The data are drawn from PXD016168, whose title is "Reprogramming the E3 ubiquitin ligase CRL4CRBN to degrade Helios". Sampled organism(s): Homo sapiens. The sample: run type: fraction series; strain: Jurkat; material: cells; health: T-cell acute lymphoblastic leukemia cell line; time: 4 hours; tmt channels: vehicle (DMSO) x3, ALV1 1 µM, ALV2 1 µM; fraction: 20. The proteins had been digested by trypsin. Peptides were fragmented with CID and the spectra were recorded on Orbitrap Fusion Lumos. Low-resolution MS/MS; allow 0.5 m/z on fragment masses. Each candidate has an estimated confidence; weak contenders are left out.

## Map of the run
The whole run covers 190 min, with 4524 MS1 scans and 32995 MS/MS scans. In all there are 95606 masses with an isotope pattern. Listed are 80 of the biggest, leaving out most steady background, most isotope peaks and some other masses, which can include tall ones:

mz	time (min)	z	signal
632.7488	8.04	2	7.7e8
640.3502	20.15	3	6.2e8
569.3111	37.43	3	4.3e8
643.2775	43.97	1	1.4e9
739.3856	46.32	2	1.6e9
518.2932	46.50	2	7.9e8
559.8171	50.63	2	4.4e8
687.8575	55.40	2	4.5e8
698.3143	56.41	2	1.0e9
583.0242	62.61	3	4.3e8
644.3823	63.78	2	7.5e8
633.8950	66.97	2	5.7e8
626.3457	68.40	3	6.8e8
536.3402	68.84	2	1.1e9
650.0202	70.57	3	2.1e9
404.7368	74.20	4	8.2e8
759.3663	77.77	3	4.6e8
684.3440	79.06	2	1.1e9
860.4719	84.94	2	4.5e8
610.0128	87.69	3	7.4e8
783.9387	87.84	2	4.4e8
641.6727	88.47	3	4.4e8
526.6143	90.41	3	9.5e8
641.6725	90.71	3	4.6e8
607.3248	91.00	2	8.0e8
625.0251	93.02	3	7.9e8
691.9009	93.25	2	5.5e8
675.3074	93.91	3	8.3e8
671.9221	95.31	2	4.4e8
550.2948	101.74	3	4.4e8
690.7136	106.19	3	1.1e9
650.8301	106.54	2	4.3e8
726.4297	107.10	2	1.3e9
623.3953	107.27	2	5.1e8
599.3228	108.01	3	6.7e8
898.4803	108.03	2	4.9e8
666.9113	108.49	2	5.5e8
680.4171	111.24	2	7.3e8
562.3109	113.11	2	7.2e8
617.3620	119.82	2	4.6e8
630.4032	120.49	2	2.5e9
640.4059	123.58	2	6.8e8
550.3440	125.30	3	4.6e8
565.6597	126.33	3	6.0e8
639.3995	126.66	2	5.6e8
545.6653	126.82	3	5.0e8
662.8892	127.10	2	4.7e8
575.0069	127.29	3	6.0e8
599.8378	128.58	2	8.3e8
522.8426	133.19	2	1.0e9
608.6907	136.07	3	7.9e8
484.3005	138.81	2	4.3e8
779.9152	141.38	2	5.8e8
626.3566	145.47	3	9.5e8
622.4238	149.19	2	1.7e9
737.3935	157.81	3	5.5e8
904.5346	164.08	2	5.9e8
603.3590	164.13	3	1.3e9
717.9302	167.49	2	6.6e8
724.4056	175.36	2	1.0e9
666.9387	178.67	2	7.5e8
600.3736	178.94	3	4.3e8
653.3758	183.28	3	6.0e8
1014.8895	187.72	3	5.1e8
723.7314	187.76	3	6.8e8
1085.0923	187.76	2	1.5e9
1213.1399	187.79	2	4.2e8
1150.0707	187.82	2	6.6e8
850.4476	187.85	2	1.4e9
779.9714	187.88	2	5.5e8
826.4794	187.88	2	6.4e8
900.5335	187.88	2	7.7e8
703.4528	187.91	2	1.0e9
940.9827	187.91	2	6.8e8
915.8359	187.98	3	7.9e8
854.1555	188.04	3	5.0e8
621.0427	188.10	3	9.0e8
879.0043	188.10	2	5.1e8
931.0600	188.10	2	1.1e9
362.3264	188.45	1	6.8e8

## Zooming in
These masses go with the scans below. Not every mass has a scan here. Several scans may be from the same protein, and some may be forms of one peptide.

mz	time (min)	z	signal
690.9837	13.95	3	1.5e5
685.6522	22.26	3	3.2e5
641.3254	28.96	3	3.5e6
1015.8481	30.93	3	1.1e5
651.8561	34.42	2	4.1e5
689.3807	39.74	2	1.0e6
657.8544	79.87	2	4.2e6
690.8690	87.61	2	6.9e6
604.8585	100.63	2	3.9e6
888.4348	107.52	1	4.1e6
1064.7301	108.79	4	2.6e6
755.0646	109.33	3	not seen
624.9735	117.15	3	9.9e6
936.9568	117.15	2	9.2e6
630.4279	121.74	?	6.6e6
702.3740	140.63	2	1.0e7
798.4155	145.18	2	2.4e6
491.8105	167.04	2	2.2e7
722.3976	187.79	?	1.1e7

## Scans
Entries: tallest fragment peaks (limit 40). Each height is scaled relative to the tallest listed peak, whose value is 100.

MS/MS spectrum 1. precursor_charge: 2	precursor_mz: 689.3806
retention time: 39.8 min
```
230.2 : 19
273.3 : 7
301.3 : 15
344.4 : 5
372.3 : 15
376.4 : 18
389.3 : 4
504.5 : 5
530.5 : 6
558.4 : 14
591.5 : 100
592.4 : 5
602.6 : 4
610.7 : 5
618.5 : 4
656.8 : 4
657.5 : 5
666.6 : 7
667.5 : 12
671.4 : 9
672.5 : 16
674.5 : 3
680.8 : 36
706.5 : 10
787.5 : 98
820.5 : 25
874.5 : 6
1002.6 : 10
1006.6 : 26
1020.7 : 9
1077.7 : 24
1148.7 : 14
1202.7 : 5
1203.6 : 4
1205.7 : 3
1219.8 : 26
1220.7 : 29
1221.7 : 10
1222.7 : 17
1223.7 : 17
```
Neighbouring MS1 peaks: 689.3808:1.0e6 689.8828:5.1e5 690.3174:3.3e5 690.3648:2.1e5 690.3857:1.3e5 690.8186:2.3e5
Candidate: (tmt)-AAWNDSQK(tmt)
Match confidence: 0.99
Alternative assignments: none in contention
Protein: Trinucleotide repeat-containing gene 6A protein (TNRC6A, Q8NDV7)
Peak annotations: y1 = 376.4, y2 = 504.5, y3 = 591.5, y4 = 706.5, y5 = 820.5, y6 = 1006.6, y7 = 1077.7, b1 = 301.3, b2 = 372.3, b3 = 558.4, b4 = 672.5, b5 = 787.5, b6 = 874.5, b7 = 1002.6, a1 = 273.3, a2 = 344.4, a3 = 530.5, parent-H2O^2 = 680.8, y3+i = 592.4

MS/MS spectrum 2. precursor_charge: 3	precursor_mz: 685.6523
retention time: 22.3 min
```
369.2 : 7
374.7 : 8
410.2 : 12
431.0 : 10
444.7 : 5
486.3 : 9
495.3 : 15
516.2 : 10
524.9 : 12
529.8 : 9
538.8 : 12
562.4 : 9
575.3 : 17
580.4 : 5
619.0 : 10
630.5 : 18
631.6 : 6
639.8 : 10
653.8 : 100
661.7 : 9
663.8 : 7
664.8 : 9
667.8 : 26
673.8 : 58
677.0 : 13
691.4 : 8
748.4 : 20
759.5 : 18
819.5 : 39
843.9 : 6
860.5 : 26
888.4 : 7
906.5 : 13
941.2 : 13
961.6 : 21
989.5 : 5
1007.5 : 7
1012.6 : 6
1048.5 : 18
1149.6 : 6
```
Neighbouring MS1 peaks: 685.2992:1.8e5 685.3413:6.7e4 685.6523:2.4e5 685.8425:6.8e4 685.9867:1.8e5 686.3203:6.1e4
Candidate: (tmt)-NSMEGASTSTTENFGHR
Match confidence: 0.99
Alternative assignments: none in contention
Protein: F-box only protein 11 (FBXO11, Q86XK2)
Peak annotations: y3 = 369.2, y5 = 630.5, y6 = 759.5, y7 = 860.5, y8 = 961.6, y9 = 1048.5, y9^2 = 524.9, y10 = 1149.6, y10^2 = 575.3, y11^2 = 619.0, y12^2 = 653.8, b3 = 562.4, b4 = 691.4, b5 = 748.4, b5^2 = 374.7, b6 = 819.5, b6^2 = 410.2, b7 = 906.5, b8 = 1007.5, b14^2 = 843.9, b16^2 = 941.2, b8-H2O = 989.5, b9-H2O^2 = 538.8, b11-H2O^2 = 639.8, y7^2 or y12-H2O^3 = 431.0, y5+i = 631.6

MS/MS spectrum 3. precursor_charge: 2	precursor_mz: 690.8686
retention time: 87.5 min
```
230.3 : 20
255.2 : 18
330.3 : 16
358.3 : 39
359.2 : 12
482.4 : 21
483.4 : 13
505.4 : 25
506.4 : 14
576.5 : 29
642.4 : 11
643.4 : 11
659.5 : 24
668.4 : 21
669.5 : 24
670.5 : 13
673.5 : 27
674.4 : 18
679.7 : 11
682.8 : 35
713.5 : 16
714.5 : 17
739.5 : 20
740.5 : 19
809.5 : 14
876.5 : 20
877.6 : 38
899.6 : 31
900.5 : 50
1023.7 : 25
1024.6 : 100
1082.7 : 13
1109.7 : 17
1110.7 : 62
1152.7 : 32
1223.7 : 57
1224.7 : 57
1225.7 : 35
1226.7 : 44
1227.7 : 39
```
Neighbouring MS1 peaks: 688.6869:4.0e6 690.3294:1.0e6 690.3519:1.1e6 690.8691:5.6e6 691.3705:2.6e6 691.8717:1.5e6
Candidate: (tmt)-QFYAC(cam)PLPR
Match confidence: 0.99
Alternative assignments: none in contention
Protein: Endonuclease 8-like 3 (NEIL3, Q8TAT5)
Peak annotations: y4 = 482.4, y5 = 642.4, y6 = 713.5, y7 = 876.5, y8 = 1023.7, b1 = 358.3, b2 = 505.4, b3 = 668.4, b4 = 739.5, b5 = 899.6, b7 = 1109.7, y2-NH3 = 255.2, a1 = 330.3, parent-NH3^2 = 682.8, b1+i = 359.2

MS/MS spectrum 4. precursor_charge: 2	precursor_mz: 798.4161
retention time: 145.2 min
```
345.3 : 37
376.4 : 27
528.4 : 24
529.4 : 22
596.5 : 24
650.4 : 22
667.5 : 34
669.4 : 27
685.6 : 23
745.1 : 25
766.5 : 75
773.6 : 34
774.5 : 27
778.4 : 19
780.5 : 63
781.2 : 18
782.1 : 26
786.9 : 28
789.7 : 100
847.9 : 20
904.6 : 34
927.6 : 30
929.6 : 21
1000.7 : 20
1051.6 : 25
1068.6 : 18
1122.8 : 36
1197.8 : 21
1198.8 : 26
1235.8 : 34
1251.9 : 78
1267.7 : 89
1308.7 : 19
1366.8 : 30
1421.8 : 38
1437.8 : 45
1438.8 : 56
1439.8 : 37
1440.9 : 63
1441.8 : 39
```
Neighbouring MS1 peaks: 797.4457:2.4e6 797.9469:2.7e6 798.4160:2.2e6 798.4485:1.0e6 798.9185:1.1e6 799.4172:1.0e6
Candidate: (tmt)-VGMQQMFALGER
Match confidence: 0.99
Alternative assignments: none in contention
Protein: Lysophosphatidic acid phosphatase type 6 (ACP6, Q9NPH0)
Peak annotations: y11 = 1267.7, b5 = 773.6, b6 = 904.6, b7 = 1051.6, b8 = 1122.8, b9 = 1235.8, b11 = 1421.8, y5-NH3 = 528.4, parent-H2O^2 = 789.7

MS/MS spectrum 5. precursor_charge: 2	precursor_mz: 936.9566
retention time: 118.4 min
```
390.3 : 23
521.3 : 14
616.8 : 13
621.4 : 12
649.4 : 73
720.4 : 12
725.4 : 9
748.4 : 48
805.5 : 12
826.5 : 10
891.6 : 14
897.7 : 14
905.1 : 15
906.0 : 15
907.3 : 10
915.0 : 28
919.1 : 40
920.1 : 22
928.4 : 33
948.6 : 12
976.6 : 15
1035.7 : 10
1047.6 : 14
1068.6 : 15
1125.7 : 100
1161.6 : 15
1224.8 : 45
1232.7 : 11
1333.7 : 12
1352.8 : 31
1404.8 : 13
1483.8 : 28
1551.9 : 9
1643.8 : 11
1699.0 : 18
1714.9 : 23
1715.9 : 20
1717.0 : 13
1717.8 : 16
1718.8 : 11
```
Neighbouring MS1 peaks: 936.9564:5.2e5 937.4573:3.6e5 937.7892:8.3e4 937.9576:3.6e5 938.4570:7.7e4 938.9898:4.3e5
Candidate: (tmt)-C(cam)MQVGGNANATAFFR
Match confidence: 0.99
Alternative assignments: none in contention
Protein: ADP-ribosylation factor GTPase-activating protein 2 (ARFGAP2, Q8N6H7)
Peak annotations: y7 = 826.5, y8 = 897.7, y10 = 1068.6, y11 = 1125.7, y12 = 1224.8, y13 = 1352.8, y14 = 1483.8, b1 = 390.3, b2 = 521.3, b3 = 649.4, b4 = 748.4, b5 = 805.5, b7 = 976.6, b8 = 1047.6, b9 = 1161.6, b10 = 1232.7, b11 = 1333.7, b12 = 1404.8, b13 = 1551.9, b14 = 1699.0, a3 = 621.4, a4 = 720.4, a7 = 948.6, parent-H2O^2 = 928.4

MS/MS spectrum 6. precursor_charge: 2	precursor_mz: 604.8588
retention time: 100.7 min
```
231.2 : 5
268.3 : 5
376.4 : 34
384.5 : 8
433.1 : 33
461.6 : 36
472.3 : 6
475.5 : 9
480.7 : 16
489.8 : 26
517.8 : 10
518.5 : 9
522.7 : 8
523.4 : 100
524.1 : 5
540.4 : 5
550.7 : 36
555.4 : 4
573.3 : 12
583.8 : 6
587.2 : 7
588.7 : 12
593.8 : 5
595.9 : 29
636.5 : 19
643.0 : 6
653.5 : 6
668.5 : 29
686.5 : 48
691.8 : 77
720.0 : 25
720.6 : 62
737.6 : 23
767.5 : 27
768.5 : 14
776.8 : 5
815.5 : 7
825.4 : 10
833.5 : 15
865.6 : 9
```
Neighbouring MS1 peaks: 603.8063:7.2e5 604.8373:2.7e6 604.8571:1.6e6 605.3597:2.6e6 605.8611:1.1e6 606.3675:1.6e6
Candidate: TEIQTLFK(tmt)
Match confidence: 0.99
Alternative assignments: none in contention
Protein: ADP-ribosylation factor GTPase-activating protein 2 (ARFGAP2, Q8N6H7)
Peak annotations: y1 = 376.4, y2 = 523.4, y3 = 636.5, y4 = 737.6, y5 = 865.6, b2 = 231.2, b4 = 472.3, b5 = 573.3, b6 = 686.5, b7 = 833.5, y4-NH3 = 720.6, b5-H2O = 555.4, b6-H2O = 668.5, b7-H2O = 815.5, parent-H2O^2 = 595.9

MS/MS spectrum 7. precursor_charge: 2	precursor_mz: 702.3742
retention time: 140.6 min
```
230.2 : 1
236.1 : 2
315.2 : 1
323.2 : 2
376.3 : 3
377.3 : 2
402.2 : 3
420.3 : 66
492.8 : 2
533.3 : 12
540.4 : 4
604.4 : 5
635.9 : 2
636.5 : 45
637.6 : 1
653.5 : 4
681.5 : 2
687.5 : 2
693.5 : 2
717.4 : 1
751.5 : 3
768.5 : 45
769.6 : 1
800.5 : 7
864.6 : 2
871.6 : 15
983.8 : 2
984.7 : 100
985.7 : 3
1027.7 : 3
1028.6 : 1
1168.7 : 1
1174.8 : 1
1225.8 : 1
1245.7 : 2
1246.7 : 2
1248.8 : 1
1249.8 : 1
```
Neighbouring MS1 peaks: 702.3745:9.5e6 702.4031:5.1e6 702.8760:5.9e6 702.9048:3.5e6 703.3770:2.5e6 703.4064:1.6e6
Candidate: (tmt)-TDIQIALPSGC(cam)
Match confidence: 0.99
Alternative assignments: none in contention
Protein: Deoxyuridine 5'-triphosphate nucleotidohydrolase, mitochondrial (DUT, P33316)
Peak annotations: y2 = 236.1, y3 = 323.2, y4 = 420.3, y5 = 533.3, y6 = 604.4, b4 = 687.5, b5 = 800.5, b6 = 871.6, b7 = 984.7, b10 = 1225.8, y4-H2O = 402.2, parent-H2O^2 = 693.5, b7+i = 985.7

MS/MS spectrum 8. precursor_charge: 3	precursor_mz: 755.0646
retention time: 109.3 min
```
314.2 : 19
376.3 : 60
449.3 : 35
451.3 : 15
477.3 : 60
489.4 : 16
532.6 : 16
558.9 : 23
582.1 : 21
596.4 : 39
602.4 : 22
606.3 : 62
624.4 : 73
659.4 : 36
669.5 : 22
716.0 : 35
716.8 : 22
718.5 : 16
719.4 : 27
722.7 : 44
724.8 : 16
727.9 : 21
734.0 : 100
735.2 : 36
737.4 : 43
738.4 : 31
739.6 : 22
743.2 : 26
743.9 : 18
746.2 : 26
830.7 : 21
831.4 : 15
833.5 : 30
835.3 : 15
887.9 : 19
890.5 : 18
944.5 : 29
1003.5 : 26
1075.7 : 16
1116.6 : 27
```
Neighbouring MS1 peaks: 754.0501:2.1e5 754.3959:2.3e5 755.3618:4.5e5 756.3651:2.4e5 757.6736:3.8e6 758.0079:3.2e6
Candidate: (tmt)-NDTSDQIISGGIDNDIK(tmt)
Match confidence: 0.90
Alternative assignments: none in contention
Protein: U5 small nuclear ribonucleoprotein 40 kDa protein (SNRNP40, Q96DI7)
Peak annotations: y1 = 376.3, y2 = 489.4, y4 = 718.5, y5 = 833.5, b6 = 890.5, b7 = 1003.5, b8 = 1116.6, b8^2 = 558.9, b9^2 = 602.4, b11^2 = 659.4, b12^2 = 716.0, b14^2 = 830.7, b15^2 = 887.9, b16^2 = 944.5

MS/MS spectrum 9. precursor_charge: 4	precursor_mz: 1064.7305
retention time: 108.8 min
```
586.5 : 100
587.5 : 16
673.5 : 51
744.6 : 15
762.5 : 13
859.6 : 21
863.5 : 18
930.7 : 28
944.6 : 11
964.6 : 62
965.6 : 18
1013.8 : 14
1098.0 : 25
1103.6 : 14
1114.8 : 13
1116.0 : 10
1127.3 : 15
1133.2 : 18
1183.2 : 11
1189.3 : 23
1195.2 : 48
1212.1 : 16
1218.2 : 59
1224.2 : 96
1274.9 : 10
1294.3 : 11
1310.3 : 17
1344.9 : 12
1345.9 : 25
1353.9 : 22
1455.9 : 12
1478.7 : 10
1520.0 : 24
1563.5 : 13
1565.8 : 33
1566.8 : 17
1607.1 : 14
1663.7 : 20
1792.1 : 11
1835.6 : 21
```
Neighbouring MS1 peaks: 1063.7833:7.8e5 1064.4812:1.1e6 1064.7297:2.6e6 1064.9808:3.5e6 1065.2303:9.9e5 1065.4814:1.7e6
Candidate: (tmt)-C(cam)GSEVTTPENSSSPGMMDMHDDNSNQSSIADASPIK(tmt) with an M+1 precursor
Match confidence: 0.30
Alternative assignments: (tmt)-C(cam)GSEVTTPENSSSPGMMDMHDDNSN(deam)QSSIADASPIK(tmt), 0.30; (tmt)-C(cam)GSEVTTPENSSSPGMMDMHDDN(deam)SNQSSIADASPIK(tmt), 0.20; (tmt)-C(cam)GSEVTTPENSSSPGMMDMHDDNSNQ(deam)SSIADASPIK(tmt), 0.05; other, 0.15
The 1 Da shift has two readings: isotope or deamidation.
Protein: B-cell CLL/lymphoma 7 protein family member A (BCL7A, Q4VC05)
Peak annotations, assuming the first: y3 = 586.5, y4 = 673.5, y5 = 744.6, y6 = 859.6, y7 = 930.7, y11 = 1345.9, y29^3 = 1098.0, b5 = 762.5, b6 = 863.5, b7 = 964.6, b12 = 1478.7, b13 = 1565.8, b19^2 = 1114.8, b20^2 = 1183.2, b25^2 = 1455.9, b26^2 = 1520.0, b27^2 = 1563.5, b28^2 = 1607.1, b32^2 = 1792.1, b33^2 = 1835.6, y3+i = 587.5, b7+i = 965.6, b13+i = 1566.8

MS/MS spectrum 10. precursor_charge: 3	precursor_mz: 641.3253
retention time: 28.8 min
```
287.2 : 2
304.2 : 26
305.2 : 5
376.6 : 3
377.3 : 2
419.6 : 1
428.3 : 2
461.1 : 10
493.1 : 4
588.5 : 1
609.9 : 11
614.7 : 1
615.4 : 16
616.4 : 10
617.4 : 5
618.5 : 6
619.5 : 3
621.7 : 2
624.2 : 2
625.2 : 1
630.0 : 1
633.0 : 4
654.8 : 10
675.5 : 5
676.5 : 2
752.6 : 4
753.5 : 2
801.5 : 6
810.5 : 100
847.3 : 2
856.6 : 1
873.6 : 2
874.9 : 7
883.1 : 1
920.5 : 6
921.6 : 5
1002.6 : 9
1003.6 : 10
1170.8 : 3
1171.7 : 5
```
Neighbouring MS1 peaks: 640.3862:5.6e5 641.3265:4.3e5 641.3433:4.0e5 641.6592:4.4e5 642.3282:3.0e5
Candidate: (tmt)-PYGAGPTEPAHPVDER
Match confidence: 0.99
Alternative assignments: none in contention
Protein: Fidgetin-like protein 1 (FIGNL1, Q6PIW4)
Peak annotations: y2 = 304.2, y5 = 615.4, y8 = 920.5, y8^2 = 461.1, b4 = 618.5, b5 = 675.5, b7 = 873.6, b8 = 1002.6, b10 = 1170.8, b11^2 = 654.8, b8-H2O^2 = 493.1, b5+i = 676.5

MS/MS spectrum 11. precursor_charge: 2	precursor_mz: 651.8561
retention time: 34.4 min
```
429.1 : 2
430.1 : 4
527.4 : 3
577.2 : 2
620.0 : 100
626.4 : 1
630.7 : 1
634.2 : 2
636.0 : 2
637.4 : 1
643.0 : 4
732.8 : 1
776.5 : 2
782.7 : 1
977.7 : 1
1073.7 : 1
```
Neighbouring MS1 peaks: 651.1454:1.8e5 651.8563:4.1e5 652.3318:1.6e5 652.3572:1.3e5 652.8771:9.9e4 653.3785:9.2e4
Candidate: (tmt)-PAEVGGM(ox)QLR
Match confidence: 0.40
Alternative assignments: other, 0.60
Protein: Deoxyuridine 5'-triphosphate nucleotidohydrolase, mitochondrial (DUT, P33316), if the peptide is right
Peak annotations: y5 = 620.0, b3 = 527.4, parent-H2O^2 = 643.0

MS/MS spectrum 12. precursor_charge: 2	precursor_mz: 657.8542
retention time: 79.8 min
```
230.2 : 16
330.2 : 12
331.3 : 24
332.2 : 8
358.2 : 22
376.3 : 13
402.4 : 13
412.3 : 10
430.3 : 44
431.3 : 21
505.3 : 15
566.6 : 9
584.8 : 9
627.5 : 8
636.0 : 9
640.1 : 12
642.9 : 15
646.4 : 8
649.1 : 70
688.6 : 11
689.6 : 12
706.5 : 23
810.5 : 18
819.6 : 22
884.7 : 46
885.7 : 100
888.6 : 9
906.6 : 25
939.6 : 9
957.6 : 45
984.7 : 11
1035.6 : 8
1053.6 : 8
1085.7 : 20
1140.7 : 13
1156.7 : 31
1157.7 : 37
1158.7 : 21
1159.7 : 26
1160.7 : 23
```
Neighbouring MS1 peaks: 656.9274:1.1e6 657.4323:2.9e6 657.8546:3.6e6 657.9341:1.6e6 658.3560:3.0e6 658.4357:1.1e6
Candidate: (tmt)-QFSNISFSR
Match confidence: 0.99
Alternative assignments: none in contention
Protein: Trinucleotide repeat-containing gene 6A protein (TNRC6A, Q8NDV7)
Peak annotations: y7 = 810.5, y8 = 957.6, b1 = 358.2, b2 = 505.3, b4 = 706.5, b5 = 819.6, b6 = 906.6, b7 = 1053.6, b8 = 1140.7, y8-H2O = 939.6, b6-H2O = 888.6, b7-H2O = 1035.6, a1 = 330.2, parent-H2O^2 = 649.1

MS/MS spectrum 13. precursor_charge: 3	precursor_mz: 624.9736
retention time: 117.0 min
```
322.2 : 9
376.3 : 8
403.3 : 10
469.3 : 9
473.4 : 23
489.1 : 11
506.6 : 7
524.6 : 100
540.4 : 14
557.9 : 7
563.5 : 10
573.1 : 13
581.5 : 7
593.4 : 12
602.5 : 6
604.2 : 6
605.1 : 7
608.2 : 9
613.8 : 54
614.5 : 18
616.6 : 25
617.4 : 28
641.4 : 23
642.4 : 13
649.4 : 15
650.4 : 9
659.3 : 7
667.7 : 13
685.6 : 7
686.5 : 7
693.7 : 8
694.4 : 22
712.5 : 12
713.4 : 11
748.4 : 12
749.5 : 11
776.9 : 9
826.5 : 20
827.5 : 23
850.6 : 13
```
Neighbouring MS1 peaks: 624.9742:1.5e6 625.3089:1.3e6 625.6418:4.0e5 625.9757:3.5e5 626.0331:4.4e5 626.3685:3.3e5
The same neutral mass as scan 5, at another charge. Shared peaks include that scan's b3, b4 and y7.
Candidate: (tmt)-C(cam)MQVGGNANATAFFR
Match confidence: 0.99
Alternative assignments: none in contention
Protein: ADP-ribosylation factor GTPase-activating protein 2 (ARFGAP2, Q8N6H7)
Peak annotations: y2 = 322.2, y3 = 469.3, y4 = 540.4, y5 = 641.4, y6 = 712.5, y7 = 826.5, y9^2 = 506.6, y11^2 = 563.5, b3 = 649.4, b4 = 748.4, b7^2 = 489.1, b8^2 = 524.6, b9^2 = 581.5, y5+i = 642.4

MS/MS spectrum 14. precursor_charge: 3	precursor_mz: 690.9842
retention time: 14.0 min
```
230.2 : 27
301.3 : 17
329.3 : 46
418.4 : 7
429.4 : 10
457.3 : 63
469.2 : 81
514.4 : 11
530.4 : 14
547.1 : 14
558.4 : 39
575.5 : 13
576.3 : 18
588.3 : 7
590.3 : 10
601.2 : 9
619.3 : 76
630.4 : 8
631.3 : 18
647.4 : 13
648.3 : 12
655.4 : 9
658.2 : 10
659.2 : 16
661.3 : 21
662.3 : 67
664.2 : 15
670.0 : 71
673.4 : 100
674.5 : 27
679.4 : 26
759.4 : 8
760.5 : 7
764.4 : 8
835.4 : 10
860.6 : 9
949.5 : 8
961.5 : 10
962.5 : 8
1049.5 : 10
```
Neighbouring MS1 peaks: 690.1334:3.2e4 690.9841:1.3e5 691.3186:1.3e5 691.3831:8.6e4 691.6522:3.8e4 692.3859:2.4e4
Against scan 2, this peptide measures about 16.00 Da heavier. The peaks in common include scan 2's y5, y6, y7, y8 and y10^2. Moved by the same mass, divided by the ion's charge: that scan's b5 to 764.4, b6 to 835.4, b6^2 to 418.4.
Candidate: (tmt)-NSM(ox)EGASTSTTENFGHR
Match confidence: 0.90
Alternative assignments: none in contention
Protein: F-box only protein 11 (FBXO11, Q86XK2)
Peak annotations: y5 = 630.4, y6 = 759.4, y7 = 860.6, y8 = 961.5, y10^2 = 575.5, b5 = 764.4, b6 = 835.4, b6^2 = 418.4, a4 = 679.4

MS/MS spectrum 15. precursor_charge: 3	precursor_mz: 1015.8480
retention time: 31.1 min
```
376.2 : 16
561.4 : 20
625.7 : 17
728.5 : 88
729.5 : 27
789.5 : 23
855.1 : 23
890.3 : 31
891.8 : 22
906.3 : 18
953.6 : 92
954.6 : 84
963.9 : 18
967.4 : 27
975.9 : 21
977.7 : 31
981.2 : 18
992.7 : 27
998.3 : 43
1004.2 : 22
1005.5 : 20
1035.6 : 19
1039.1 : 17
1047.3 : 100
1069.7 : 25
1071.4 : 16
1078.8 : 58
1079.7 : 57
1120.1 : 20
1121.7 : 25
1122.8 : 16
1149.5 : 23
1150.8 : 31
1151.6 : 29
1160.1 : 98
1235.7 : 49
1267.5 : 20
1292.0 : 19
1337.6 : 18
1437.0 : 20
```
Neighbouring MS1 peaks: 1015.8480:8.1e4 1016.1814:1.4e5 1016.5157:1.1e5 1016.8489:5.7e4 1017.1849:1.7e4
Candidate: (tmt)-PSVSQPQPANSNNGTSTATSTNNNAK(tmt)
Match confidence: 0.99
Alternative assignments: none in contention
Protein: Trinucleotide repeat-containing gene 6A protein (TNRC6A, Q8NDV7)
Peak annotations: y1 = 376.2, y3 = 561.4, y5 = 789.5, y6 = 890.3, y7 = 977.7, y9 = 1149.5, y11 = 1337.6, y16^2 = 906.3, y18^2 = 998.3, y19^2 = 1047.3, y23^2 = 1267.5, b5 = 728.5, b7 = 953.6, b9 = 1121.7, b10 = 1235.7, b12 = 1437.0, b15^2 = 855.1, y21-H2O^2 = 1150.8, b20-H2O^2 = 1069.7, b21-H2O^2 = 1120.1, y8 or b20^2 = 1078.8, b5+i = 729.5, b9+i = 1122.8

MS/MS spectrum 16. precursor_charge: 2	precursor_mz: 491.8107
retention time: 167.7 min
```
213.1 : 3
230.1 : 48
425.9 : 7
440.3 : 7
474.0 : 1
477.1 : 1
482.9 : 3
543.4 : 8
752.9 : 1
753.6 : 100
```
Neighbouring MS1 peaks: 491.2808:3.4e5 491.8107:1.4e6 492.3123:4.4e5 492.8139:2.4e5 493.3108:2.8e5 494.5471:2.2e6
Candidate: unknown

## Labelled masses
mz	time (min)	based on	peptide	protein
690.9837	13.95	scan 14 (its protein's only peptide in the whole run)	(tmt)-NSM(ox)EGASTSTTENFGHR	FBXO11 (rests on one peptide)
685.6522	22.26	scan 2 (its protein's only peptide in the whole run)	(tmt)-NSMEGASTSTTENFGHR	FBXO11 (rests on one peptide)
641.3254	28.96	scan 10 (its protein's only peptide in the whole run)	(tmt)-PYGAGPTEPAHPVDER	FIGNL1 (rests on one peptide)
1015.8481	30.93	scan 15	(tmt)-PSVSQPQPANSNNGTSTATSTNNNAK(tmt)	TNRC6A
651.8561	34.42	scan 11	(tmt)-PAEVGGM(ox)QLR (only a guess)	DUT, if the peptide is right
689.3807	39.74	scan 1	(tmt)-AAWNDSQK(tmt)	TNRC6A
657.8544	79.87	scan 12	(tmt)-QFSNISFSR	TNRC6A
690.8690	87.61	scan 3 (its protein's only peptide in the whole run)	(tmt)-QFYAC(cam)PLPR	NEIL3 (rests on one peptide)
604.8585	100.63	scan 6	TEIQTLFK(tmt)	ARFGAP2
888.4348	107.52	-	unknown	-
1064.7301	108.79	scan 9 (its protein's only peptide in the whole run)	(tmt)-C(cam)GSEVTTPENSSSPGMMDMHDDNSNQSSIADASPIK(tmt) with an M+1 precursor (uncertain)	BCL7A (rests on one peptide)
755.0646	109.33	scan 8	(tmt)-NDTSDQIISGGIDNDIK(tmt)	SNRNP40
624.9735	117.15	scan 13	(tmt)-C(cam)MQVGGNANATAFFR	ARFGAP2
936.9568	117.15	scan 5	(tmt)-C(cam)MQVGGNANATAFFR	ARFGAP2
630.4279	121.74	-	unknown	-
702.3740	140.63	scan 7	(tmt)-TDIQIALPSGC(cam)	DUT
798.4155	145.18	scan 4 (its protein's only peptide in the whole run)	(tmt)-VGMQQMFALGER	ACP6 (rests on one peptide)
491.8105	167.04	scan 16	unknown	-
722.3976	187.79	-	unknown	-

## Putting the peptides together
- Scans 1, 12 and 15: 3 peptides of Trinucleotide repeat-containing gene 6A protein (TNRC6A, Q8NDV7). These scans cover residues 61-86, 827-834 and 1207-1215 of its 1962 residues.
- Scans 5, 6 and 13: 2 peptides of ADP-ribosylation factor GTPase-activating protein 2 (ARFGAP2, Q8N6H7). These scans cover residues 8-15 and 79-93 of its 521 residues.